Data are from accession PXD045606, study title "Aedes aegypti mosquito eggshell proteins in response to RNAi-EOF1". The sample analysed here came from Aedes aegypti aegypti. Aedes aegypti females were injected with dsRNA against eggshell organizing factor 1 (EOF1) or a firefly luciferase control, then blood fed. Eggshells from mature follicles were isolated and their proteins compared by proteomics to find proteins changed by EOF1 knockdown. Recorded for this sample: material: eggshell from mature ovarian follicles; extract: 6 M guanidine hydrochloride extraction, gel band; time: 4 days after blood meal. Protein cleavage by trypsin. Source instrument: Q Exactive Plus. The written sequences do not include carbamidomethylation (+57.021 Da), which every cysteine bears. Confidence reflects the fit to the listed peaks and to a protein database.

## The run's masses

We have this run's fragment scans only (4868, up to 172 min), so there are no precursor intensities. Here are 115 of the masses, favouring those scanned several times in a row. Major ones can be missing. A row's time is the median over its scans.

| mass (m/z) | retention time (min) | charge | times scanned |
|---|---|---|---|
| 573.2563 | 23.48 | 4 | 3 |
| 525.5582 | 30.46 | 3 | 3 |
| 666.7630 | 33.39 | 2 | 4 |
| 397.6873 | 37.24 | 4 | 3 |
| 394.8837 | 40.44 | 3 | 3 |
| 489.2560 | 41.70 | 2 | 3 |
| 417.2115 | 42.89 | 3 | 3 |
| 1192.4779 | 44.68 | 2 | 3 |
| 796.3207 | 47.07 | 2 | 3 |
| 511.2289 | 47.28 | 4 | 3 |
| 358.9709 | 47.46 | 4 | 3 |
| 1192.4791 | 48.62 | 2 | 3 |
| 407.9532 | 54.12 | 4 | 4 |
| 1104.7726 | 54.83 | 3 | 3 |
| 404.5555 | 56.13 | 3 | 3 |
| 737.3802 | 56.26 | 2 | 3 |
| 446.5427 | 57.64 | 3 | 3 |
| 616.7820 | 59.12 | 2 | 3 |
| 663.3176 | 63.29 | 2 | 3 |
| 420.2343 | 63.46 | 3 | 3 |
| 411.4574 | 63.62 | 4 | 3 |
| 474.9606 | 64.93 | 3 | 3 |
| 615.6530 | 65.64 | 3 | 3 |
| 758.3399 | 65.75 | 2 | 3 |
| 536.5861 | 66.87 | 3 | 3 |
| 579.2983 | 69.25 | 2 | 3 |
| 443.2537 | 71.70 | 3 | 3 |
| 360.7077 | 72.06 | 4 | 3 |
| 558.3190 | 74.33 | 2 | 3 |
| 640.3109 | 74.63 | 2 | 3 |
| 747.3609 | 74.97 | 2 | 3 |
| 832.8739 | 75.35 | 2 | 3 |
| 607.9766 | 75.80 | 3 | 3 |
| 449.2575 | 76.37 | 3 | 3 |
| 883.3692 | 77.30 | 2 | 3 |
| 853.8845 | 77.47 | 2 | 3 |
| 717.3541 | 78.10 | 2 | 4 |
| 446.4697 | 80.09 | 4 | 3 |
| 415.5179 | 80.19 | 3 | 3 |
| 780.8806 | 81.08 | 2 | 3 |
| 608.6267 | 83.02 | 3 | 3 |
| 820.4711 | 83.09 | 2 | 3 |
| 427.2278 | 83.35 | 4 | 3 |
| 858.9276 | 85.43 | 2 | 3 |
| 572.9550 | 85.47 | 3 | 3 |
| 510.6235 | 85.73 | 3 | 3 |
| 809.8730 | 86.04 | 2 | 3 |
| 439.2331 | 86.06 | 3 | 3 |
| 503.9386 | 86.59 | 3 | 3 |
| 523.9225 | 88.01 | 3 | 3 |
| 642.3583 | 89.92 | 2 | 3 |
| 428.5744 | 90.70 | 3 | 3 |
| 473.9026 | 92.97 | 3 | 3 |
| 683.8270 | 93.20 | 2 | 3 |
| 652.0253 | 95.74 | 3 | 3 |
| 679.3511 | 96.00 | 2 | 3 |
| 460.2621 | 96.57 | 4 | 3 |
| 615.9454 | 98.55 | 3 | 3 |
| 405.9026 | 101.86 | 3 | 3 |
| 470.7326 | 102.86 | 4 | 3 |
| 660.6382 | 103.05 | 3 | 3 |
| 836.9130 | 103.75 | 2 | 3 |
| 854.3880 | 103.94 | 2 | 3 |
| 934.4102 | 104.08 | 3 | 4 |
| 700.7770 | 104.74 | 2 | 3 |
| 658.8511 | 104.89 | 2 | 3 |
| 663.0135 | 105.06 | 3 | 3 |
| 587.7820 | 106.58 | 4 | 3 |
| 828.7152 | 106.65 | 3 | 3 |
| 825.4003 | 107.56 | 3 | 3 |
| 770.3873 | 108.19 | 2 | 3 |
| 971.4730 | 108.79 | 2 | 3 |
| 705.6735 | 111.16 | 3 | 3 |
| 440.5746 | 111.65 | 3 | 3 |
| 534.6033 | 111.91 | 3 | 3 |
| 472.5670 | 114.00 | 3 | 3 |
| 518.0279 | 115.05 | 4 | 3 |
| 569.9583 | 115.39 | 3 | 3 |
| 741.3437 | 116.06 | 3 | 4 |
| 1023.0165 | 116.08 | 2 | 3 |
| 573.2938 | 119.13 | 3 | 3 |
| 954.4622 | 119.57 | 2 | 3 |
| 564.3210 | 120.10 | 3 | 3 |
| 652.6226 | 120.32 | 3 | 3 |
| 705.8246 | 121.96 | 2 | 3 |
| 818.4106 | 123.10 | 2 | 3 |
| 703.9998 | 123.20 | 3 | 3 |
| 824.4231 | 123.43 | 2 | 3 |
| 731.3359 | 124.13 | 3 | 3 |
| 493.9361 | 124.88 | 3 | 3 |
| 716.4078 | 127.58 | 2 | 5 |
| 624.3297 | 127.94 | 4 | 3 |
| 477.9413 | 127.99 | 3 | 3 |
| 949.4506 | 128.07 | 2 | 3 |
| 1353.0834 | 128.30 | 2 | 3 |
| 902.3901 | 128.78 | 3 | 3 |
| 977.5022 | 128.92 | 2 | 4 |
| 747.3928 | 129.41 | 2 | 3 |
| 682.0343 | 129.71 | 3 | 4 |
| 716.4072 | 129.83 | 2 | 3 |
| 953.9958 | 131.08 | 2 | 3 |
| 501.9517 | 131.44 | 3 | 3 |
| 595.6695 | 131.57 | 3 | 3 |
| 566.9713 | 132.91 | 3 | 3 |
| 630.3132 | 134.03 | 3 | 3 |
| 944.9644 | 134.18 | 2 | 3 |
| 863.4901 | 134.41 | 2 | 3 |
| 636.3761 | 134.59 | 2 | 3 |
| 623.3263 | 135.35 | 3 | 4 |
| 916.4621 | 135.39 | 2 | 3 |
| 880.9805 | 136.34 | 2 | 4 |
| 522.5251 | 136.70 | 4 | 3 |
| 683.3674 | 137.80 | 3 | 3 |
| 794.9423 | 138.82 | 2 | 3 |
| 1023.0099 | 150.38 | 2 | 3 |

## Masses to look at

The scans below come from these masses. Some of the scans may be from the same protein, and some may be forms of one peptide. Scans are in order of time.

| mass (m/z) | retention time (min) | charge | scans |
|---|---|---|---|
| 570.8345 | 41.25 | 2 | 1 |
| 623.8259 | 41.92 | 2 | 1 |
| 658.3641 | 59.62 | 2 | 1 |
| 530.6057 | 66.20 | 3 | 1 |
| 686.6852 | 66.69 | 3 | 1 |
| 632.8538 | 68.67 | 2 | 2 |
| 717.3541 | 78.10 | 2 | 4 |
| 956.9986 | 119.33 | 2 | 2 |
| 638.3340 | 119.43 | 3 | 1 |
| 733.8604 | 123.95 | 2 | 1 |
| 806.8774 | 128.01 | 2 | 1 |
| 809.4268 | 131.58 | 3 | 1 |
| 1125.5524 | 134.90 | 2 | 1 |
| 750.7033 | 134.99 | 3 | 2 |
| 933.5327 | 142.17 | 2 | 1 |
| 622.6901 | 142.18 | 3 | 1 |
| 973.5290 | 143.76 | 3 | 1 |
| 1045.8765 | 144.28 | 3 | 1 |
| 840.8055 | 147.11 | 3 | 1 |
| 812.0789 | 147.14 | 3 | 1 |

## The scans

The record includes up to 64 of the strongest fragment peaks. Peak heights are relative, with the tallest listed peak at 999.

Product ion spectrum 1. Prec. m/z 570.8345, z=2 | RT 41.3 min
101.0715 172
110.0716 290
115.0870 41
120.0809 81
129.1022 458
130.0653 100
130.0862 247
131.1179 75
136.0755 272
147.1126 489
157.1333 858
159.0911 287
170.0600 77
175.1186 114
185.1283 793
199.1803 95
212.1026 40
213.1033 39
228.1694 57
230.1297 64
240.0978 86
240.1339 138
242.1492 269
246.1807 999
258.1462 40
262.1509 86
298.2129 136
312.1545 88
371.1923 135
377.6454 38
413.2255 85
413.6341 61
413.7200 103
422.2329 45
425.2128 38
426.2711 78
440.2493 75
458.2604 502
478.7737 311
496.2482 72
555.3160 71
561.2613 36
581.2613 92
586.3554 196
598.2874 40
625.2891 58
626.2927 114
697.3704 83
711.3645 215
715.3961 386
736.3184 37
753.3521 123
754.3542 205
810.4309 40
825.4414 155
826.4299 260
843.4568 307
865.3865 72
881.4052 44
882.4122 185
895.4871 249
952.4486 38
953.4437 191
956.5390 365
Matches:
* ALLQEKPDVK (near certain, 99%)
From: a variant or close relative of Putative multicopper oxidase (A0A0P6IU09)
Labelled peaks: immonium Q (101.0715), y1-H2O (129.1022), y1-NH3 (130.0862), y1 (147.1126), a2 (157.1333), b2 (185.1283), y2-H2O (228.1694), int. EK-H2O (240.1339), int. LQ (242.1492), y2 (246.1807), int. EK (258.1462), b3 (298.2129), int. PDV (312.1545), int. LQE (371.1923), y7-H2O++ (413.2255), y7-NH3++ (413.7200), y7++ (422.2329), b4 (426.2711), y4-H2O (440.2493), y4 (458.2604), y8++ (478.7737), b5 (555.3160), y5 (586.3554), y6 (715.3961), y7-H2O (825.4414), y7-NH3 (826.4299), y7 (843.4568), b8 (895.4871), y8 (956.5390)

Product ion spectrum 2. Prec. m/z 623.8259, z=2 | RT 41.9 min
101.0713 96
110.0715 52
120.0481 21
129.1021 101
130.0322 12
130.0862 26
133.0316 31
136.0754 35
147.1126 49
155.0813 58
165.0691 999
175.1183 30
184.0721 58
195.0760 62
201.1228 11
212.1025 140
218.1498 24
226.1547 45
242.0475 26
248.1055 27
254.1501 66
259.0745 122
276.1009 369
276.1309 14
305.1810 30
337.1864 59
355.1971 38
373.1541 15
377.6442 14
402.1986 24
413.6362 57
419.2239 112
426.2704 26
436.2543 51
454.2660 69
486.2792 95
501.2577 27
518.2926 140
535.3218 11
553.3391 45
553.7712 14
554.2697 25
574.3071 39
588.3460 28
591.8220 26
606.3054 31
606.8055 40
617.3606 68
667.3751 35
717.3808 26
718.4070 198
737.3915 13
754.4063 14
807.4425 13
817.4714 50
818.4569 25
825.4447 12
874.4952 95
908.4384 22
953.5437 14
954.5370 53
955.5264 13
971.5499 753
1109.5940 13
Matches:
* M(ox)QPGVTVVNSAK (near certain, 99%)
From: Large ribosomal subunit protein uL6 (AaeL_AAEL007699, Q171B4)
Labelled peaks: immonium Q (101.0713), a1 (120.0481), y1-H2O (129.1021), y1-NH3 (130.0862), y1 (147.1126), int. PG (155.0813), y2-NH3 (201.1228), b2-CH4SO (212.1025), y2 (218.1498), a2 (248.1055), int. PGV (254.1501), b2-NH3 (259.0745), b2 (276.1009), y3 (305.1810), int. PGVT (355.1971), b3 (373.1541), y4-NH3 (402.1986), y4 (419.2239), int. PGVTV (454.2660), y10++ (486.2792), y5 (518.2926), precursor-CH4SO++ (591.8220), y6 (617.3606), y7 (718.4070), y8 (817.4714), y9 (874.4952), y10-H2O (953.5437), y10 (971.5499)

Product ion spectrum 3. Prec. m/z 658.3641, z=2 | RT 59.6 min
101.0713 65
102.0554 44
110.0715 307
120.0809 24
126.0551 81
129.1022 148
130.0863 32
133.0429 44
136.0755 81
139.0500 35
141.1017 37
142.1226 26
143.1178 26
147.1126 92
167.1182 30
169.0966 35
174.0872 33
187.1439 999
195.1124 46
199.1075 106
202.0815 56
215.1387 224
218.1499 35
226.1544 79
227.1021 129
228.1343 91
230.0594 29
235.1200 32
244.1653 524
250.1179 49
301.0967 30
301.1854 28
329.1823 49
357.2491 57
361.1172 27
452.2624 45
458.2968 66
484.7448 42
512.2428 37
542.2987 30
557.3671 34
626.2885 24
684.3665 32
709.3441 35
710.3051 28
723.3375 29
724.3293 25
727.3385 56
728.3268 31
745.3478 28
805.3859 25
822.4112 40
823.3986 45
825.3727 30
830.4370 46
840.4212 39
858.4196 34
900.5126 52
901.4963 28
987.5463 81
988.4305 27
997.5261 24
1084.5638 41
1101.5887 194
Matches:
* TINSNQTVTIPK (near certain, 99%)
From: Large ribosomal subunit protein uL6 (AaeL_AAEL007699, Q171B4)
Labelled peaks: immonium Q (101.0713), y1-H2O (129.1022), y1-NH3 (130.0863), y1 (147.1126), int. NS-CO (174.0872), a2 (187.1439), int. NS (202.0815), b2 (215.1387), y2-H2O (226.1544), int. IN (228.1343), y2 (244.1653), a3 (301.1854), b3 (329.1823), y3 (357.2491), y4 (458.2968), b5-H2O (512.2428), y5 (557.3671), b8-H2O (840.4212), y8 (900.5126), y9 (987.5463), y10-NH3 (1084.5638), y10 (1101.5887)

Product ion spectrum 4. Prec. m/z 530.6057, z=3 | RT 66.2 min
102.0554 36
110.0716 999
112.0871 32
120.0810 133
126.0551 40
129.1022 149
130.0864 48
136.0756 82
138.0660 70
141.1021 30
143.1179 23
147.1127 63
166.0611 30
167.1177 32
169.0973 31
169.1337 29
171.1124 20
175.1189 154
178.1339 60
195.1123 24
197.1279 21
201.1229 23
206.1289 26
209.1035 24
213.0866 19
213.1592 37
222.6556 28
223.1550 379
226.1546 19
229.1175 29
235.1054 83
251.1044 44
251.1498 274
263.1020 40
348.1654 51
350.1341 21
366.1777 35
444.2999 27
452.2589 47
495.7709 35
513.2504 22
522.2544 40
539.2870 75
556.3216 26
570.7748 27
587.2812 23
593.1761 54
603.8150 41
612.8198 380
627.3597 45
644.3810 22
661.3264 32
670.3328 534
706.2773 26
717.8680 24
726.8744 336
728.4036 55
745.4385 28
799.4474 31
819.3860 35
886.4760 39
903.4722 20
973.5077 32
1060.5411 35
Matches:
* HLDFSSSATAELRR (near certain, 99%)
From: Putative multicopper oxidase (A0A0P6IU09)
Labelled peaks: immonium E (102.0554), immonium H (110.0716), immonium R-NH3 (112.0871), immonium F (120.0810), y1 (175.1189), int. LD-CO (201.1229), y3++ (222.6556), a2 (223.1550), int. LD (229.1175), int. FS (235.1054), b2 (251.1498), int. DF (263.1020), b3-H2O (348.1654), int. DFS (350.1341), b3 (366.1777), y3 (444.2999), y8++ (452.2589), y9++ (495.7709), b4 (513.2504), y10++ (539.2870), y4-NH3 (556.3216), y11-H2O++ (603.8150), y11++ (612.8198), y5-NH3 (627.3597), y5 (644.3810), y12-H2O++ (661.3264), y12++ (670.3328), y13-H2O++ (717.8680), y13++ (726.8744), y6-NH3 (728.4036), y6 (745.4385), y7-NH3 (799.4474), y8-NH3 (886.4760), y9-NH3 (973.5077), y10-NH3 (1060.5411)

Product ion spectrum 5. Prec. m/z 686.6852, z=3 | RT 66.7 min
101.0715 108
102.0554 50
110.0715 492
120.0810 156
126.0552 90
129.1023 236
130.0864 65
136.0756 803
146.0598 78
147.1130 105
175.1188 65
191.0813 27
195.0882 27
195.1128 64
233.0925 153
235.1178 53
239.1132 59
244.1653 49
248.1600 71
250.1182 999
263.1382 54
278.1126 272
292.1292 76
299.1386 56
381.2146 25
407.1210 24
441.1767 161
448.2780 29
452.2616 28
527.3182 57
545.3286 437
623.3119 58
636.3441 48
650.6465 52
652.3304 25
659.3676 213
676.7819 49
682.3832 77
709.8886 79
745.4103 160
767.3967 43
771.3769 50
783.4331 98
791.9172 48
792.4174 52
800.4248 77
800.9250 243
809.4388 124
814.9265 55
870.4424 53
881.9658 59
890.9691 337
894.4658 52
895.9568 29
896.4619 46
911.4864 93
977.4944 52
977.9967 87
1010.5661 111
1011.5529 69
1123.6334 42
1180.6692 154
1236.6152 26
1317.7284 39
Matches:
* NYYQATHGLVQTHPSLTK (near certain, 99%)
From: Putative multicopper oxidase (A0A0P6IU09)
Labelled peaks: immonium Q (101.0715), immonium H (110.0715), y1-H2O (129.1023), y1-NH3 (130.0864), immonium Y (136.0756), y1 (147.1130), int. HG (195.0882), int. HP (235.1178), int. TH (239.1132), y2 (248.1600), a2 (250.1182), b2 (278.1126), int. YQ (292.1292), b3 (441.1767), y4 (448.2780), y5-H2O (527.3182), y5 (545.3286), y12++ (659.3676), y6 (682.3832), y13++ (709.8886), y14++ (745.4103), y7 (783.4331), y15-H2O++ (800.4248), y15-NH3++ (800.9250), y15++ (809.4388), y16-H2O++ (881.9658), y16++ (890.9691), y8-NH3 (894.4658), y8 (911.4864), y9 (1010.5661), y10 (1123.6334), y11 (1180.6692), y12 (1317.7284)

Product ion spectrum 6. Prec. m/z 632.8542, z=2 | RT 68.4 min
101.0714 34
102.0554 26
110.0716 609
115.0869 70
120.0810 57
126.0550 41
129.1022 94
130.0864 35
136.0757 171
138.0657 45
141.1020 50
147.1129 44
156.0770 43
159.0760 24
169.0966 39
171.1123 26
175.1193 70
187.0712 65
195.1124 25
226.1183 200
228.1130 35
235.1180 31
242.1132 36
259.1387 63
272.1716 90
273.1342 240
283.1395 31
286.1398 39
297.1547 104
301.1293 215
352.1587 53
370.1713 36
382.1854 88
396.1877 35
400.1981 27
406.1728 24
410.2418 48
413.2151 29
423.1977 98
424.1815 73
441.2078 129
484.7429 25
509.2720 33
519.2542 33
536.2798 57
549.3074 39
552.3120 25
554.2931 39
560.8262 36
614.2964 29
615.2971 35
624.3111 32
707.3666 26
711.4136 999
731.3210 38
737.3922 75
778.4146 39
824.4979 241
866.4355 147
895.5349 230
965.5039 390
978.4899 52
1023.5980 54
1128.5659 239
Matches:
* SGPQALPLTQPR (near certain, 99%)
From: Putative multicopper oxidase (A0A0P6IU09)
Labelled peaks: immonium Q (101.0714), y1 (175.1193), b3 (242.1132), y2 (272.1716), int. GPQ (283.1395), int. PQA (297.1547), b4-H2O (352.1587), b4 (370.1713), int. PQAL (410.2418), a5 (413.2151), b5-H2O (423.1977), b5-NH3 (424.1815), b5 (441.2078), b6-H2O (536.2798), y10-NH3++ (552.3120), b6 (554.2931), y10++ (560.8262), y6 (711.4136), y7 (824.4979), y8 (895.5349), y9 (1023.5980)

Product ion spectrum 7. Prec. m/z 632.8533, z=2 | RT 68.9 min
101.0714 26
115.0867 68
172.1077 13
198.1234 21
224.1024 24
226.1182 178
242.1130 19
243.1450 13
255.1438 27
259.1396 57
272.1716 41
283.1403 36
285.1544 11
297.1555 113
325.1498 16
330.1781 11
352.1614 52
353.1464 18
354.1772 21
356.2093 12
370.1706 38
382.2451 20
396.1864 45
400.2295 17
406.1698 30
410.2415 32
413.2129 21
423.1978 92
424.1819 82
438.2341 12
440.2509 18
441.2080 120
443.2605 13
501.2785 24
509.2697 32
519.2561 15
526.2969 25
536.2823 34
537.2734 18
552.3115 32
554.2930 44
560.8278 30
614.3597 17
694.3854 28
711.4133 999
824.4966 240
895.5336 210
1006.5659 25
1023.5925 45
Same precursor as scan 6. Recurring here: scan 6's b5, b6, y2, y6, y7, y8, y9 and y10++.
Matches:
* SGPQALPLTQPR (near certain, 99%)
From: Putative multicopper oxidase (A0A0P6IU09)
Labelled peaks: immonium Q (101.0714), int. PQ-CO (198.1234), b3-H2O (224.1024), int. PQ (226.1182), b3 (242.1130), y2-NH3 (255.1438), y2 (272.1716), int. GPQ (283.1403), int. PQA (297.1555), b4-H2O (352.1614), b4-NH3 (353.1464), int. GPQA (354.1772), y6++ (356.2093), b4 (370.1706), y3 (400.2295), int. PQAL (410.2415), a5 (413.2129), b5-H2O (423.1978), b5-NH3 (424.1819), int. PLTQ (440.2509), b5 (441.2080), y4 (501.2785), a6 (526.2969), b6-H2O (536.2823), y10-NH3++ (552.3115), b6 (554.2930), y10++ (560.8278), y5 (614.3597), y6-NH3 (694.3854), y6 (711.4133), y7 (824.4966), y8 (895.5336), y9-NH3 (1006.5659), y9 (1023.5925)

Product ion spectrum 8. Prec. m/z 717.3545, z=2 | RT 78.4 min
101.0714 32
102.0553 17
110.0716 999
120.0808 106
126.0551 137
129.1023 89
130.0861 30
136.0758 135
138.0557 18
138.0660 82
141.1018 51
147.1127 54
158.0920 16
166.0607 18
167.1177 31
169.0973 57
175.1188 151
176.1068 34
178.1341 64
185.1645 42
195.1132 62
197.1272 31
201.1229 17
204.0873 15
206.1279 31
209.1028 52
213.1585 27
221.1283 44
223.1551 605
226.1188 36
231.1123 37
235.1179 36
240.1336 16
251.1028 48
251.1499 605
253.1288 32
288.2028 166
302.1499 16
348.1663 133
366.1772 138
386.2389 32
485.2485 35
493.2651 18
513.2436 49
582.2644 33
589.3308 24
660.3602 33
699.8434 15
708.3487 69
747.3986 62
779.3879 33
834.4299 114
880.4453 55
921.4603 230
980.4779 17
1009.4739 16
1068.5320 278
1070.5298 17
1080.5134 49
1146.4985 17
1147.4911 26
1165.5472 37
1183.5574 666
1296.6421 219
Against scan 4, this peptide measures about 156.10 Da lighter. Recurring here: that scan's b2, b3, b4 and y1. Moved by the same mass: that scan's y3 to 288.2028 (y2 here), y6 to 589.3308 (y5 here).
Matches:
* HLDFSSSATAELR (near certain, 99%)
From: Putative multicopper oxidase (A0A0P6IU09)
Labelled peaks: immonium E (102.0553), immonium H (110.0716), immonium F (120.0808), y1-NH3 (158.0920), y1 (175.1188), a2 (223.1551), b2 (251.1499), y2 (288.2028), b3-H2O (348.1663), b3 (366.1772), a4 (485.2485), b4 (513.2436), b5-H2O (582.2644), y5 (589.3308), y6 (660.3602), precursor-H2O++ (708.3487), y7 (747.3986), y8 (834.4299), y9 (921.4603), y10 (1068.5320), b11 (1146.4985), y11-H2O (1165.5472), y11 (1183.5574), y12 (1296.6421)

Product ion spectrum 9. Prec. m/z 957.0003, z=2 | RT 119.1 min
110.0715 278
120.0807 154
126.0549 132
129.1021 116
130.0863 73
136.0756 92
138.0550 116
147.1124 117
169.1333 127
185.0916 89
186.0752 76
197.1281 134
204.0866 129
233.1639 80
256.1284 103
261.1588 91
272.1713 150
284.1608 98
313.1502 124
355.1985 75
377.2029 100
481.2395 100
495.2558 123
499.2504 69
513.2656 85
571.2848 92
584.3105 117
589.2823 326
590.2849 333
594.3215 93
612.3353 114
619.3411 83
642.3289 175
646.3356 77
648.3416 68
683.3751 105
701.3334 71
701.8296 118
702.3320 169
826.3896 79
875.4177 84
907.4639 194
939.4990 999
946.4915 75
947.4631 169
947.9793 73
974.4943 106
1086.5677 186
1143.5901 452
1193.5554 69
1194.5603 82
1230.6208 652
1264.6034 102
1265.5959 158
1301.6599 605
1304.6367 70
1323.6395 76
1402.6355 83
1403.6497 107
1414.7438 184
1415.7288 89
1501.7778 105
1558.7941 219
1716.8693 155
Matches:
* VPSAGSLASGFPSIANANPR (near certain, 99%)
From: Putative multicopper oxidase (A0A0P6IU09)
Labelled peaks: immonium F (120.0807), a2 (169.1333), int. PS (185.0916), b2 (197.1281), int. PSA (256.1284), y2 (272.1713), b3 (284.1608), int. PSAG (313.1502), b4 (355.1985), b6-H2O (481.2395), b6 (499.2504), int. PSAGSL (513.2656), b7-H2O (594.3215), b7 (612.3353), y6 (642.3289), b8 (683.3751), y19++ (907.4639), y9 (939.4990), b11 (974.4943), y10 (1086.5677), y11 (1143.5901), y12 (1230.6208), y13 (1301.6599), y14 (1414.7438), y15 (1501.7778), y16 (1558.7941), y18 (1716.8693)

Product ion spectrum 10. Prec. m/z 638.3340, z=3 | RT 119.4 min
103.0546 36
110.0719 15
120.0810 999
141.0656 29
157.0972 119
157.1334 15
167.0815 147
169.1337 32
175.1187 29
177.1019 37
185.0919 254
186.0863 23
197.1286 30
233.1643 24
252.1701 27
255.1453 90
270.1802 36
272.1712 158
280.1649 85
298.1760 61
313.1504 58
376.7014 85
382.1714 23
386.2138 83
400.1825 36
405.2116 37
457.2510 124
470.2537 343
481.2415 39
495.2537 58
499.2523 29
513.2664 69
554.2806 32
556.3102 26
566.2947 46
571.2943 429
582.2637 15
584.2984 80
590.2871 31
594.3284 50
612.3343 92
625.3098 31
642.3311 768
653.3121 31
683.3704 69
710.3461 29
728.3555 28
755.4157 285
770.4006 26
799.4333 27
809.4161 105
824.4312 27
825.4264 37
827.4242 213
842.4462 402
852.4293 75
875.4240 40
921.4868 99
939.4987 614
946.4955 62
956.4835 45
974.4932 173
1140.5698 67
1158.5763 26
Same neutral mass as scan 9, at another charge and at about the same time. Recurring here: that scan's b2, b6, b7, b8, b11, y2, y6 and y9.
Matches:
* VPSAGSLASGFPSIANANPR (near certain, 99%)
From: Putative multicopper oxidase (A0A0P6IU09)
Labelled peaks: immonium F (120.0810), int. PS-CO (157.0972), int. PS-H2O (167.0815), a2 (169.1337), y1 (175.1187), int. PS (185.0919), int. AN (186.0863), b2 (197.1286), y2-NH3 (255.1453), y2 (272.1712), int. PSI-H2O (280.1649), int. PSI (298.1760), int. PSAG (313.1504), y3 (386.2138), int. PSAGS (400.1825), y4 (457.2510), y9++ (470.2537), b6-H2O (481.2415), b6 (499.2523), int. PSAGSL (513.2664), y5 (571.2943), b7-H2O (594.3284), b7 (612.3343), y6-NH3 (625.3098), y6 (642.3311), b8 (683.3704), y7 (755.4157), b9 (770.4006), a10 (799.4333), b10-H2O (809.4161), y8-H2O (824.4312), y8-NH3 (825.4264), b10 (827.4242), y8 (842.4462), y9-H2O (921.4868), y9 (939.4987), a11 (946.4955), b11-H2O (956.4835), b11 (974.4932), b13-H2O (1140.5698), b13 (1158.5763)

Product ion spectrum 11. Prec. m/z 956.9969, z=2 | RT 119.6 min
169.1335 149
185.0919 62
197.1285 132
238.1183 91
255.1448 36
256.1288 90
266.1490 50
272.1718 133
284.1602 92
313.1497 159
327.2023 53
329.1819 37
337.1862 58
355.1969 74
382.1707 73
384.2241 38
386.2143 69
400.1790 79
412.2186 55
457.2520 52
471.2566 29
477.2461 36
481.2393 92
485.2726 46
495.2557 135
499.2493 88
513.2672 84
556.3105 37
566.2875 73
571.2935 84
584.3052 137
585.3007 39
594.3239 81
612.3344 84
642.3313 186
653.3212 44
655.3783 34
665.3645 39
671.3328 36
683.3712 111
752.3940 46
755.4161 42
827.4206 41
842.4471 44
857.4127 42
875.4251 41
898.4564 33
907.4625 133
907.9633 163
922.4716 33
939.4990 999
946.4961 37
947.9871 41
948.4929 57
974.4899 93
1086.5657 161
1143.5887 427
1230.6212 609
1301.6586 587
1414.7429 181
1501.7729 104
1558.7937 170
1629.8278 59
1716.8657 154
Same neutral mass as scan 10, at another charge and at about the same time. Shared peaks include scan 10's y2, y3, y4, y5, y6, y7, y8 and y9.
Matches:
* VPSAGSLASGFPSIANANPR (near certain, 99%)
From: Putative multicopper oxidase (A0A0P6IU09)
Labelled peaks: a2 (169.1335), int. PS (185.0919), b2 (197.1285), int. PSA-H2O (238.1183), y2-NH3 (255.1448), int. PSA (256.1288), b3-H2O (266.1490), y2 (272.1718), b3 (284.1602), int. PSAG (313.1497), a4 (327.2023), int. AGSL (329.1819), b4-H2O (337.1862), b4 (355.1969), a5 (384.2241), y3 (386.2143), int. PSAGS (400.1790), b5 (412.2186), y4 (457.2520), a6 (471.2566), b6-H2O (481.2393), b6 (499.2493), int. PSAGSL (513.2672), y5 (571.2935), b7-H2O (594.3239), b7 (612.3344), y6 (642.3313), a8 (655.3783), b8-H2O (665.3645), b8 (683.3712), b9-H2O (752.3940), y7 (755.4161), b10 (827.4206), y8 (842.4471), y19-H2O++ (898.4564), y19++ (907.4625), y19++ M+1 (907.9633), y9-NH3 (922.4716), y9 (939.4990), a11 (946.4961), precursor-H2O++ (947.9871), precursor-H2O++ M+1 (948.4929), b11 (974.4899), y10 (1086.5657), y11 (1143.5887), y12 (1230.6212), y13 (1301.6586), y14 (1414.7429), y15 (1501.7729), y16 (1558.7937), y17 (1629.8278), y18 (1716.8657)

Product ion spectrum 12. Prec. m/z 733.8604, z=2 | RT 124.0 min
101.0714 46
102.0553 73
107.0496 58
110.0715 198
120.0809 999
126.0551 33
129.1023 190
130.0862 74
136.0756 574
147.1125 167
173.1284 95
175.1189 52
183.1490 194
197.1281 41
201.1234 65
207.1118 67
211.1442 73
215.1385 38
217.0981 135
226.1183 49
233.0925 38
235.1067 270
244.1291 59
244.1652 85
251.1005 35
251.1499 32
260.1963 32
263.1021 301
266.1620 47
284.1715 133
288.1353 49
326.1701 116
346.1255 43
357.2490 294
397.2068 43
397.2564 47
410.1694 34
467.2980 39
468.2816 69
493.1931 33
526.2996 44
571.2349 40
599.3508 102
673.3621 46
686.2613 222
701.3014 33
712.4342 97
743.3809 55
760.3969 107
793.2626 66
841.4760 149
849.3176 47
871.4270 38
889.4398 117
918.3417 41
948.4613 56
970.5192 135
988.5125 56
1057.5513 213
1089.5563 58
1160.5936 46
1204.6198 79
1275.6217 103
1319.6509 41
Matches:
* FDFSEELNQPLK (near certain, 99%)
From: AAEL005673-PA (SRPN2, Q179E0)
Labelled peaks: immonium Q (101.0714), immonium E (102.0553), immonium F (120.0809), y1-H2O (129.1023), y1-NH3 (130.0862), y1 (147.1125), int. PL-CO (183.1490), int. PL (211.1442), int. QP (226.1183), a2 (235.1067), y2 (260.1963), b2 (263.1021), int. SEE (346.1255), y3 (357.2490), b3 (410.1694), y4-H2O (467.2980), y4-NH3 (468.2816), int. FSEE (493.1931), y5 (599.3508), y6 (712.4342), y7 (841.4760), y8 (970.5192), y9 (1057.5513), y10 (1204.6198), y11 (1319.6509)

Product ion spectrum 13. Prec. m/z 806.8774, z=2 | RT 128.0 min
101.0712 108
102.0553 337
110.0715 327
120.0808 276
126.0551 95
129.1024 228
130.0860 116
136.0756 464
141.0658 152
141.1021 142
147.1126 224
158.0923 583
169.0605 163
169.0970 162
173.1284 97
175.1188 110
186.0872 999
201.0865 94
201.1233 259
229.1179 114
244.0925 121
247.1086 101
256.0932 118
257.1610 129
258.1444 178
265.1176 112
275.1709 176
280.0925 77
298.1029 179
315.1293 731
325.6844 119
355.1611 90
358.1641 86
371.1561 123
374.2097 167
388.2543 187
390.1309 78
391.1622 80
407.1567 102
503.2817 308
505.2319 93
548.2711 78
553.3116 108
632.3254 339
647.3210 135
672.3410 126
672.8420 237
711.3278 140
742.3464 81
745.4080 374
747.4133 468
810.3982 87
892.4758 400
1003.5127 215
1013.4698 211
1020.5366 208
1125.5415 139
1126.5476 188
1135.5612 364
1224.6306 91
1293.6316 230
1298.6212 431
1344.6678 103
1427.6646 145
Matches:
* NAEYDQFLEDIQK (near certain, 99%)
From: AAEL003957-PA (AaeL_AAEL003957, A6KV75)
Labelled peaks: immonium Q (101.0712), immonium E (102.0553), immonium F (120.0808), y1-H2O (129.1024), y1-NH3 (130.0860), immonium Y (136.0756), y1 (147.1126), a2 (158.0923), b2-NH3 (169.0605), b2 (186.0872), int. AE (201.0865), int. DI-CO (201.1233), int. DI (229.1179), int. DQ (244.0925), y2-H2O (257.1610), y2-NH3 (258.1444), y2 (275.1709), b3-NH3 (298.1029), b3 (315.1293), y3 (388.2543), int. DQF (391.1622), int. YDQ (407.1567), y4 (503.2817), int. FLED (505.2319), y5 (632.3254), y6 (745.4080), y7 (892.4758), y8-NH3 (1003.5127), y8 (1020.5366), y9 (1135.5612), y10 (1298.6212), y11 (1427.6646)

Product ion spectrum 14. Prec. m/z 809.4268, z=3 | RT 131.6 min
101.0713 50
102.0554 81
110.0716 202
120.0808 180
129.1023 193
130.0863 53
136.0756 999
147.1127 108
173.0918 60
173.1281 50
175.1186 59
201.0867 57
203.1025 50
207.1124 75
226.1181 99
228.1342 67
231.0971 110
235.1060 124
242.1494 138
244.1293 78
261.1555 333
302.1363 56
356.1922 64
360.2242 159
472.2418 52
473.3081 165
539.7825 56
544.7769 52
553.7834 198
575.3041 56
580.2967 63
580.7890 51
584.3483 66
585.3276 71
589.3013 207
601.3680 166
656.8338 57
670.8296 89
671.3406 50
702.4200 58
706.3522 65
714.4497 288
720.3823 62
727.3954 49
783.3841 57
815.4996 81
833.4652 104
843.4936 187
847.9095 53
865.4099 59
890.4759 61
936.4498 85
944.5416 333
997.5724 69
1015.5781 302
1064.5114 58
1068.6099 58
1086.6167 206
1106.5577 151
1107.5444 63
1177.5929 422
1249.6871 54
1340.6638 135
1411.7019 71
Matches:
* AGININHLGSEAYAATEIQLVNK (near certain, 99%)
From: AAEL005673-PA (SRPN2, Q179E0)
Labelled peaks: a2 (101.0713), immonium E (102.0554), immonium H (110.0716), y1-H2O (129.1023), y1-NH3 (130.0863), immonium Y (136.0756), y1 (147.1127), int. AT (173.0918), int. EA (201.0867), int. TE-CO (203.1025), int. AY-CO (207.1124), int. IN (228.1342), int. TE (231.0971), int. AY (235.1060), b3 (242.1494), y2-NH3 (244.1293), y2 (261.1555), int. ATE (302.1363), b4 (356.1922), y3 (360.2242), int. TEIQ (472.2418), y4 (473.3081), b11-H2O++ (544.7769), b11++ (553.7834), b12-H2O++ (580.2967), b12-NH3++ (580.7890), b12++ (589.3013), y5 (601.3680), b13++ (670.8296), b14++ (706.3522), y6 (714.4497), b7 (720.3823), b16-H2O++ (783.3841), b8 (833.4652), y7 (843.4936), b17-H2O++ (847.9095), b9 (890.4759), y8 (944.5416), y9-H2O (997.5724), y9 (1015.5781), y10-H2O (1068.6099), y10 (1086.6167), b11 (1106.5577), b12 (1177.5929), y11 (1249.6871), b13 (1340.6638), b14 (1411.7019)

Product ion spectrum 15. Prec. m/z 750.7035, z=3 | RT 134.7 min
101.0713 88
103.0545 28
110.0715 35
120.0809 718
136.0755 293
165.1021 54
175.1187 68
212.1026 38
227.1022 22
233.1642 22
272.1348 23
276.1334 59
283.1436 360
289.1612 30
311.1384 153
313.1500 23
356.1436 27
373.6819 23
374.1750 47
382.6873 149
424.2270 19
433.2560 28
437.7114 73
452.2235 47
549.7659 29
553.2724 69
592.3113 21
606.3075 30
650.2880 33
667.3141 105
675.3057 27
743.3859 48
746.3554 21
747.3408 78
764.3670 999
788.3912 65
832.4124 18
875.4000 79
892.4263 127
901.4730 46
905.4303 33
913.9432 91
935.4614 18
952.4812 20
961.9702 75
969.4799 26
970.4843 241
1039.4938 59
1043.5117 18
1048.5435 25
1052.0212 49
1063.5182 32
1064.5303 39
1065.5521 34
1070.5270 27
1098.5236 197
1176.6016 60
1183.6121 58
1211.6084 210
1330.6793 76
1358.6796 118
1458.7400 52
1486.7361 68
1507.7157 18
Matches:
* FYLYRPEELFQPNTYNR (near certain, 99%)
From: a variant or close relative of Putative multicopper oxidase (A0A0P6IU09)
Labelled peaks: immonium Q (101.0713), immonium F (120.0809), immonium Y (136.0755), y1 (175.1187), int. PN (212.1026), int. PE (227.1022), y2-NH3 (272.1348), int. FQ (276.1334), a2 (283.1436), y2 (289.1612), b2 (311.1384), int. PNT (313.1500), int. PEE (356.1436), y6-H2O++ (373.6819), y6-NH3++ (374.1750), y6++ (382.6873), b3 (424.2270), int. LYR (433.2560), y7-H2O++ (437.7114), y3 (452.2235), b8++ (549.7659), y4 (553.2724), b9++ (606.3075), y5-NH3 (650.2880), y5 (667.3141), b5 (743.3859), y6-H2O (746.3554), y6-NH3 (747.3408), y6 (764.3670), y13++ (832.4124), y7-NH3 (875.4000), y7 (892.4263), y14-NH3++ (905.4303), y14++ (913.9432), y15-NH3++ (961.9702), b7 (969.4799), y15++ (970.4843), y8 (1039.4938), y16-NH3++ (1043.5117), y16++ (1052.0212), a8 (1070.5270), b8 (1098.5236), a9 (1183.6121), b9 (1211.6084), a10 (1330.6793), b10 (1358.6796), a11 (1458.7400), b11 (1486.7361), y12 (1507.7157)

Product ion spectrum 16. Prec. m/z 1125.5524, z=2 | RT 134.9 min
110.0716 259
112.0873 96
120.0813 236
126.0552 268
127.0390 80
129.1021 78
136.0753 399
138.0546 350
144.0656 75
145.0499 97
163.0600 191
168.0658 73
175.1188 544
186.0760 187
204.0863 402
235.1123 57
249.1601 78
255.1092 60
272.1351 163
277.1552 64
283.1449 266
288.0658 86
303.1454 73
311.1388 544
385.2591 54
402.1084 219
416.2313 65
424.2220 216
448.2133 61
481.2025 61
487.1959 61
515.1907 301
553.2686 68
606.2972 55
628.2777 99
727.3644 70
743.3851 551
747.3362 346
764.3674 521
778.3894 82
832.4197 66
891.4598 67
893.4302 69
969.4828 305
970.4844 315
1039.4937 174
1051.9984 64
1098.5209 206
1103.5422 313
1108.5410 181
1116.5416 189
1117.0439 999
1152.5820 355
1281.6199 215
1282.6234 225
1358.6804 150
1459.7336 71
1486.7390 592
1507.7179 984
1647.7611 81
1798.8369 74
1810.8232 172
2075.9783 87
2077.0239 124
The same neutral mass as scan 15, at another charge and at about the same time. The peaks in common include that scan's b11, y1, y4, y6, y8, y12, y13++ and y15++.
Matches:
* FYLYRPEELFQPNTYNR (near certain, 99%)
From: a variant or close relative of Putative multicopper oxidase (A0A0P6IU09)
Labelled peaks: immonium R-NH3 (112.0873), immonium F (120.0813), immonium Y (136.0753), y1 (175.1188), int. YL-CO (249.1601), y2-NH3 (272.1351), int. YL (277.1552), a2 (283.1449), b2 (311.1388), b3 (424.2220), y4 (553.2686), b5 (743.3851), y6-NH3 (747.3362), y6 (764.3674), y13++ (832.4197), b7 (969.4828), y15++ (970.4844), y8 (1039.4937), b8 (1098.5209), precursor-H2O++ (1116.5416), precursor-NH3++ (1117.0439), y9 (1152.5820), y10 (1281.6199), y10 M+1 (1282.6234), b10 (1358.6804), b11 (1486.7390), y12 (1507.7179), b16 (2075.9783)

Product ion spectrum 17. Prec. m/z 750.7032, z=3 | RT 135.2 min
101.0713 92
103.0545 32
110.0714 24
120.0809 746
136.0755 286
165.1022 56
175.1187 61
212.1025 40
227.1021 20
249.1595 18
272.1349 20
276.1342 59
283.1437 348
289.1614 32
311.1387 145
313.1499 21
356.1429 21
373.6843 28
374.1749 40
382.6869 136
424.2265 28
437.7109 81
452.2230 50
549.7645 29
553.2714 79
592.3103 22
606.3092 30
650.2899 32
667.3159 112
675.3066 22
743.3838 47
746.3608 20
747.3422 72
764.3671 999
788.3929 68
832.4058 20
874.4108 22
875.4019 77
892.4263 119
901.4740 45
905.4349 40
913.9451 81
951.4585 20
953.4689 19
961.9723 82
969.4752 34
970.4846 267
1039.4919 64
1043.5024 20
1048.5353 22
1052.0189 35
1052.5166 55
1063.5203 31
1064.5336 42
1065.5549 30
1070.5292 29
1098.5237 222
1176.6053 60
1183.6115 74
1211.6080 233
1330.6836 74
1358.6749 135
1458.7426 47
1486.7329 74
The same precursor as scan 15. Shared peaks include that scan's y6, y6++, y7, y8, y13++, y14++, y15++ and y16++.
Matches:
* FYLYRPEELFQPNTYNR (near certain, 99%)
From: a variant or close relative of Putative multicopper oxidase (A0A0P6IU09)
Labelled peaks: immonium Q (101.0713), immonium F (120.0809), immonium Y (136.0755), y1 (175.1187), int. PN (212.1025), int. PE (227.1021), y2-NH3 (272.1349), int. FQ (276.1342), a2 (283.1437), y2 (289.1614), b2 (311.1387), int. PNT (313.1499), int. PEE (356.1429), y6-H2O++ (373.6843), y6-NH3++ (374.1749), y6++ (382.6869), b3 (424.2265), y7-H2O++ (437.7109), y3 (452.2230), b8++ (549.7645), y4 (553.2714), b9++ (606.3092), y5-NH3 (650.2899), y5 (667.3159), b5 (743.3838), y6-H2O (746.3608), y6-NH3 (747.3422), y6 (764.3671), y13++ (832.4058), y7-H2O (874.4108), y7-NH3 (875.4019), y7 (892.4263), y14-NH3++ (905.4349), y14++ (913.9451), y15-NH3++ (961.9723), b7 (969.4752), y15++ (970.4846), y8 (1039.4919), y16-NH3++ (1043.5024), y16++ (1052.0189), y16++ M+1 (1052.5166), a8 (1070.5292), b8 (1098.5237), a9 (1183.6115), b9 (1211.6080), a10 (1330.6836), b10 (1358.6749), a11 (1458.7426), b11 (1486.7329)

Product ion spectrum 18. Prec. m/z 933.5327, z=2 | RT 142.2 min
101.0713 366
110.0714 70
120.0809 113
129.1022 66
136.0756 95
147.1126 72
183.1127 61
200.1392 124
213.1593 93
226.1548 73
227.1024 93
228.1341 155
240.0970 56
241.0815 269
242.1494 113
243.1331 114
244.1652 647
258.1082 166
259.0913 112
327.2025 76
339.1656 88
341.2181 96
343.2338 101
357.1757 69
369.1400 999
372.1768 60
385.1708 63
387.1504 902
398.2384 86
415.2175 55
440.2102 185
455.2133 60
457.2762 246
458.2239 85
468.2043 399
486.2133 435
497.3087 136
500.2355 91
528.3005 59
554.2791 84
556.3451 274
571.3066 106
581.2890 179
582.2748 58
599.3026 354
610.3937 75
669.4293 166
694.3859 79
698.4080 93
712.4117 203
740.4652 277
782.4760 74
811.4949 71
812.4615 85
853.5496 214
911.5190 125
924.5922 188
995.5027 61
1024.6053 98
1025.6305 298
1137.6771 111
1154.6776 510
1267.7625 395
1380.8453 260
Matches:
* EEQVLIETAIAIVNVPK (near certain, 99%)
From: Uncharacterized protein (5568834, A0A1S4EY14)
Labelled peaks: immonium Q (101.0713), y1-H2O (129.1022), y1 (147.1126), int. QV-CO (200.1392), int. VL (213.1593), y2-H2O (226.1548), int. QV (228.1341), int. EQ-H2O (240.0970), b2-H2O (241.0815), int. IE (243.1331), y2 (244.1652), int. EQ (258.1082), b2 (259.0913), int. IVN (327.2025), int. EQV-H2O (339.1656), int. QVL (341.2181), y3 (343.2338), int. EQV (357.1757), b3-H2O (369.1400), b3 (387.1504), int. AIVN (398.2384), int. IETA (415.2175), y4 (457.2762), b4-H2O (468.2043), y5 (556.3451), a5 (571.3066), b5-H2O (581.2890), b5-NH3 (582.2748), b5 (599.3026), y6 (669.4293), y7 (740.4652), y8 (853.5496), y9 (924.5922), b9-H2O (995.5027), y10 (1025.6305), y11 (1154.6776), y12 (1267.7625), y13 (1380.8453)

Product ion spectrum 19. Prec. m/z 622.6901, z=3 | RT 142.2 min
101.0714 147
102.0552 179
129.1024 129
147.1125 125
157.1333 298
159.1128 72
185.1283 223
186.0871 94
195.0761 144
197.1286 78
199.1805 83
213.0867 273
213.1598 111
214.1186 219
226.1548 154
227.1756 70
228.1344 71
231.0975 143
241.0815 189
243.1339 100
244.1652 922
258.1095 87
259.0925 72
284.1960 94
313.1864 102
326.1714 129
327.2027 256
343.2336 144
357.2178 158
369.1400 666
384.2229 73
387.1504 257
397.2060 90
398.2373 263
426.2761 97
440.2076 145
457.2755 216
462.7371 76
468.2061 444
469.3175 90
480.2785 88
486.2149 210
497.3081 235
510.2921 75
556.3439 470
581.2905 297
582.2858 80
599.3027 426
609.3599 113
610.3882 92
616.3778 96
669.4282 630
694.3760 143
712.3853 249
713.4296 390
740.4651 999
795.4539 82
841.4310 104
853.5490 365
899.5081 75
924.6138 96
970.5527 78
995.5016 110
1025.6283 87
Same neutral mass as scan 18, at another charge and at about the same time. Shared peaks include that scan's y2, y3, y4, y5, y6, y7, y8 and y10.
Matches:
* EEQVLIETAIAIVNVPK (near certain, 99%)
From: Uncharacterized protein (5568834, A0A1S4EY14)
Labelled peaks: immonium Q (101.0714), a1 (102.0552), y1-H2O (129.1024), y1 (147.1125), int. AI-CO (157.1333), int. AI (185.1283), int. VP (197.1286), int. LI-CO (199.1805), int. VL (213.1598), int. VN (214.1186), y2-H2O (226.1548), int. LI (227.1756), int. QV (228.1344), a2 (231.0975), b2-H2O (241.0815), int. IE (243.1339), y2 (244.1652), int. EQ (258.1095), b2 (259.0925), int. AIV (284.1960), int. VNV (313.1864), int. IVN (327.2027), y3 (343.2336), b3-H2O (369.1400), b3 (387.1504), int. AIVN (398.2373), y4 (457.2755), b4-H2O (468.2061), b4 (486.2149), y5 (556.3439), b5-H2O (581.2905), b5 (599.3027), y6 (669.4282), b6-H2O (694.3760), b6 (712.3853), y7 (740.4651), b7 (841.4310), y8 (853.5490), b9-H2O (995.5016), y10 (1025.6283)

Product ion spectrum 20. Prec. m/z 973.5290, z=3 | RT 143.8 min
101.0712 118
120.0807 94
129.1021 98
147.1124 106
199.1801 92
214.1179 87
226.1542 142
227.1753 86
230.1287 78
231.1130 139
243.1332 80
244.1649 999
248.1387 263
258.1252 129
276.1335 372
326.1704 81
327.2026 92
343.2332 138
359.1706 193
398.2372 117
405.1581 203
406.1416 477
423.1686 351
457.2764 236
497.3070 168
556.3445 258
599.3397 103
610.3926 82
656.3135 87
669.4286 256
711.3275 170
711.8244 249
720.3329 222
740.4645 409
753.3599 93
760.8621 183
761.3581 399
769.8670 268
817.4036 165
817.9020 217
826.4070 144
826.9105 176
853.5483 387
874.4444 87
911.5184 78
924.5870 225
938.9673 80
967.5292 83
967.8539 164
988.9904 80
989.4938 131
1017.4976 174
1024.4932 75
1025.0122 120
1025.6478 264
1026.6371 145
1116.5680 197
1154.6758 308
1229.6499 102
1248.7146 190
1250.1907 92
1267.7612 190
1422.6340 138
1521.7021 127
Compared with scan 18, this peptide measures about 1052.51 Da heavier. The peaks in common include that scan's y4, y5, y6, y7, y8, y9, y11 and y12.
Matches:
* QFM(ox)PYTLREEQVLIETAIAIVNVPK (near certain, 99%)
From: Uncharacterized protein (5568834, A0A1S4EY14)
Labelled peaks: a1 (101.0712), immonium F (120.0807), y1-H2O (129.1021), y1 (147.1124), int. LI-CO (199.1801), int. VN (214.1179), y2-H2O (226.1542), int. LI (227.1753), int. IE (243.1332), y2 (244.1649), a2 (248.1387), b2-H2O (258.1252), b2 (276.1335), int. IVN (327.2026), y3 (343.2332), b3-CH4SO (359.1706), int. AIVN (398.2372), b3-H2O (405.1581), b3-NH3 (406.1416), b3 (423.1686), y4 (457.2764), y5 (556.3445), y6 (669.4286), b11-H2O++ (711.3275), b11-NH3++ (711.8244), b11++ (720.3329), y7 (740.4645), b12-H2O++ (760.8621), b12-NH3++ (761.3581), b12++ (769.8670), b13-H2O++ (817.4036), b13-NH3++ (817.9020), b13++ (826.4070), b13++ M+1 (826.9105), y8 (853.5483), b14-NH3++ (874.4444), y9 (924.5870), b15-NH3++ (938.9673), precursor-H2O+++ (967.5292), precursor-NH3+++ (967.8539), b16-H2O++ (988.9904), b16-H2O++ M+1 (989.4938), b19-H2O++ (1116.5680), y11 (1154.6758), y22++ (1248.7146), y12 (1267.7612), b11-NH3 (1422.6340), b12-NH3 (1521.7021)

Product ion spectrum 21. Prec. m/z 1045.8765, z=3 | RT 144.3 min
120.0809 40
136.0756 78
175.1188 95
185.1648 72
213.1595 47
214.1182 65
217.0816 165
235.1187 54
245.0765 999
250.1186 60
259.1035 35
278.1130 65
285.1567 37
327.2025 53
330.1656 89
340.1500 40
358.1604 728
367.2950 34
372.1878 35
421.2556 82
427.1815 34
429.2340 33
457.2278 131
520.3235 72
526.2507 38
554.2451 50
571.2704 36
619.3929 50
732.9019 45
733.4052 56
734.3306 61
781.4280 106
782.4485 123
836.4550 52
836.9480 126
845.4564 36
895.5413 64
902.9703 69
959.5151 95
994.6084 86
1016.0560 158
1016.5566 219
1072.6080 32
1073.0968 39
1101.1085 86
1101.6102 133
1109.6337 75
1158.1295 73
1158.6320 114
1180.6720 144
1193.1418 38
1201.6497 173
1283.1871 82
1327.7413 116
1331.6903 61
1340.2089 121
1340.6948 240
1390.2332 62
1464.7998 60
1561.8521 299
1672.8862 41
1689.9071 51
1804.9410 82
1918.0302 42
Matches:
* DELVNYSNGILLDQPHFADVIYVVFVR (near certain, 99%)
From: Uncharacterized protein (5568834, A0A1S4EY14)
Labelled peaks: immonium F (120.0809), immonium Y (136.0756), y1 (175.1188), int. LV-CO (185.1648), int. LV (213.1595), int. VN (214.1182), a2 (217.0816), int. PH (235.1187), b2 (245.0765), int. NY-CO (250.1186), int. SNG (259.1035), int. NY (278.1130), int. NGI (285.1567), int. LVN (327.2025), a3 (330.1656), b3-H2O (340.1500), b3 (358.1604), int. SNGI (372.1878), y3 (421.2556), a4 (429.2340), b4 (457.2278), y4 (520.3235), b5-NH3 (554.2451), b5 (571.2704), y5 (619.3929), y12++ (732.9019), y12++ M+1 (733.4052), b6 (734.3306), y13++ (781.4280), y6 (782.4485), y14-H2O++ (836.4550), y14-NH3++ (836.9480), y14++ (845.4564), y7 (895.5413), y15++ (902.9703), y16++ (959.5151), y8 (994.6084), y17++ (1016.0560), y17++ M+1 (1016.5566), y18++ (1072.6080), y19++ (1101.1085), y19++ M+1 (1101.6102), y9 (1109.6337), y20++ (1158.1295), y20++ M+1 (1158.6320), y10 (1180.6720), y21-NH3++ (1193.1418), y21++ (1201.6497), y22++ (1283.1871), y11 (1327.7413), b12 (1331.6903), y23++ (1340.2089), y12 (1464.7998), y13 (1561.8521), y14-NH3 (1672.8862), y14 (1689.9071), y15 (1804.9410), y16 (1918.0302)

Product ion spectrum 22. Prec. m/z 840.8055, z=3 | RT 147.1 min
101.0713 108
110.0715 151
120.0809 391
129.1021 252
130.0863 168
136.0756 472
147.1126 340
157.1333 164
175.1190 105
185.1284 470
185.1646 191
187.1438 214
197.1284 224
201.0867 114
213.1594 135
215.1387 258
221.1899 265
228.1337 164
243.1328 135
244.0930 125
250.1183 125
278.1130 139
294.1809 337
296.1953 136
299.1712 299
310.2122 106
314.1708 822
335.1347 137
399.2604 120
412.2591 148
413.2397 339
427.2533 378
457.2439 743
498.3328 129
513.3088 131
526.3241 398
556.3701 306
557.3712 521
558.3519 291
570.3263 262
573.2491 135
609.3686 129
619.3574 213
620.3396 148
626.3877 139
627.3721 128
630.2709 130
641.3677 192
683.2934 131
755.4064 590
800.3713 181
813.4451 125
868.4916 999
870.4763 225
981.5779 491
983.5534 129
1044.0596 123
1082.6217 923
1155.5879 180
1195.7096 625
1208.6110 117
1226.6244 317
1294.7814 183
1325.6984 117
Matches:
* IAELVTADGLDGAVITLINAIYFK (near certain, 99%)
From: AAEL005673-PA (SRPN2, Q179E0)
Labelled peaks: immonium F (120.0809), y1-H2O (129.1021), y1-NH3 (130.0863), immonium Y (136.0756), y1 (147.1126), a2 (157.1333), b2 (185.1284), int. LV-CO (185.1646), int. IT-CO (187.1438), int. IT-H2O (197.1284), int. AE (201.0867), int. LV (213.1594), int. IT (215.1387), int. IN (228.1337), int. EL (243.1328), int. ADG (244.0930), y2 (294.1809), int. INA (299.1712), b3 (314.1708), a4 (399.2604), int. AELV (413.2397), b4 (427.2533), y3 (457.2439), b5 (526.3241), y4 (570.3263), b6-H2O (609.3686), b6 (627.3721), y5 (641.3677), y6 (755.4064), b8 (813.4451), y7 (868.4916), y8 (981.5779), y9 (1082.6217), b12 (1155.5879), y10 (1195.7096), b13-H2O (1208.6110), b13 (1226.6244), y11 (1294.7814), b14 (1325.6984)

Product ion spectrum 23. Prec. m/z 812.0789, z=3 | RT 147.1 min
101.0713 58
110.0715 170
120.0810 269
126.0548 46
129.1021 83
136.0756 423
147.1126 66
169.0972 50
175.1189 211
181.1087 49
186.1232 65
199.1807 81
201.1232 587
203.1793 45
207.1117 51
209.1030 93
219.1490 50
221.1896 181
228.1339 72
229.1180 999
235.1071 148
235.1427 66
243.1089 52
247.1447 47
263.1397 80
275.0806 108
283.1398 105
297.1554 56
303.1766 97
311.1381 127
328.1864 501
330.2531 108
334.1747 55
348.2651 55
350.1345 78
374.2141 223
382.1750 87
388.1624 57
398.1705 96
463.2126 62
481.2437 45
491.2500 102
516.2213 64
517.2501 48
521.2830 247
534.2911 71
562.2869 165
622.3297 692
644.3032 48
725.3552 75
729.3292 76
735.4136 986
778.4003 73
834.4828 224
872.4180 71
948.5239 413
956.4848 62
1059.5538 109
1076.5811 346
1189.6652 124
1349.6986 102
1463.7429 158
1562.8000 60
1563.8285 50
Matches:
* DLVYAYFVNCLQNVITFAQR (near certain, 99%)
From: Uncharacterized protein (5568834, A0A1S4EY14)
Labelled peaks: immonium Q (101.0713), immonium F (120.0810), immonium Y (136.0756), y1 (175.1189), a2 (201.1232), int. YA-CO (207.1117), int. FV-CO (219.1490), b2 (229.1180), int. YA (235.1071), int. VY-CO (235.1427), int. QN (243.1089), int. FV (247.1447), int. VY (263.1397), int. NC (275.0806), y2 (303.1766), int. YF (311.1381), b3 (328.1864), int. VYA (334.1747), y3 (374.2141), int. AYF (382.1750), int. NCL (388.1624), int. YAY (398.1705), int. AYFV (481.2437), b4 (491.2500), int. NCLQ (516.2213), y4 (521.2830), a5 (534.2911), b5 (562.2869), y5 (622.3297), b6 (725.3552), y6 (735.4136), y7 (834.4828), b7 (872.4180), y8 (948.5239), y9-NH3 (1059.5538), y9 (1076.5811), y10 (1189.6652), y11 (1349.6986), y12 (1463.7429), y13 (1562.8000)

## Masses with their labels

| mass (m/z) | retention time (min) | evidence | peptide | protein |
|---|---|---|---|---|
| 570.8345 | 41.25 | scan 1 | ALLQEKPDVK | a variant or close relative of Putative multicopper oxidase (A0A0P6IU09) |
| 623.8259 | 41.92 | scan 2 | M(ox)QPGVTVVNSAK | Large ribosomal subunit protein uL6 (Q171B4) |
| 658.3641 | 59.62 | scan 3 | TINSNQTVTIPK | Large ribosomal subunit protein uL6 (Q171B4) |
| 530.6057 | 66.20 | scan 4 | HLDFSSSATAELRR | Putative multicopper oxidase (A0A0P6IU09) |
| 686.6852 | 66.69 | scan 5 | NYYQATHGLVQTHPSLTK | Putative multicopper oxidase (A0A0P6IU09) |
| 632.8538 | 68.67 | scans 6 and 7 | SGPQALPLTQPR | Putative multicopper oxidase (A0A0P6IU09) |
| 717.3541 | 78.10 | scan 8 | HLDFSSSATAELR | Putative multicopper oxidase (A0A0P6IU09) |
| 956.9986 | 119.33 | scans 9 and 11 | VPSAGSLASGFPSIANANPR | Putative multicopper oxidase (A0A0P6IU09) |
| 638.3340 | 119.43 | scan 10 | VPSAGSLASGFPSIANANPR | Putative multicopper oxidase (A0A0P6IU09) |
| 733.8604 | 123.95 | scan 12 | FDFSEELNQPLK | SRPN2 |
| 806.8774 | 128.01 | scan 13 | NAEYDQFLEDIQK | AAEL003957-PA (A6KV75) |
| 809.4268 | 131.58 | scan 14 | AGININHLGSEAYAATEIQLVNK | SRPN2 |
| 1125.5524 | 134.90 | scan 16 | FYLYRPEELFQPNTYNR | a variant or close relative of Putative multicopper oxidase (A0A0P6IU09) |
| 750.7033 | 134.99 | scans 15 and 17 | FYLYRPEELFQPNTYNR | a variant or close relative of Putative multicopper oxidase (A0A0P6IU09) |
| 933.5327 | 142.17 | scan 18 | EEQVLIETAIAIVNVPK | Uncharacterized protein (A0A1S4EY14) |
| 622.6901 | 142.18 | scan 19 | EEQVLIETAIAIVNVPK | Uncharacterized protein (A0A1S4EY14) |
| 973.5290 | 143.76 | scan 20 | QFM(ox)PYTLREEQVLIETAIAIVNVPK | Uncharacterized protein (A0A1S4EY14) |
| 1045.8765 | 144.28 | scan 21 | DELVNYSNGILLDQPHFADVIYVVFVR | Uncharacterized protein (A0A1S4EY14) |
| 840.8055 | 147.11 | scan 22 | IAELVTADGLDGAVITLINAIYFK | SRPN2 |
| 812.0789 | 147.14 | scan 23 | DLVYAYFVNCLQNVITFAQR | Uncharacterized protein (A0A1S4EY14) |

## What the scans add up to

- Scans 1, 4, 5, 6, 7, 8, 9, 10, 11, 15, 16 and 17: 7 peptides of Putative multicopper oxidase (A0A0P6IU09) or of its close relatives.
- Scans 2 and 3: 2 peptides of Large ribosomal subunit protein uL6 (AaeL_AAEL007699, Q171B4). These scans cover residues 3-14 and 126-137 of its 190 residues.
- Scans 12, 14 and 22: 3 peptides of AAEL005673-PA (SRPN2, Q179E0). These scans cover residues 215-238, 340-351 and 387-409 of its 447 residues.
- Scans 18, 19, 20, 21 and 23: 4 peptides of Uncharacterized protein (5568834, A0A1S4EY14). These scans cover residues 281-332 and 379-398 of its 447 residues.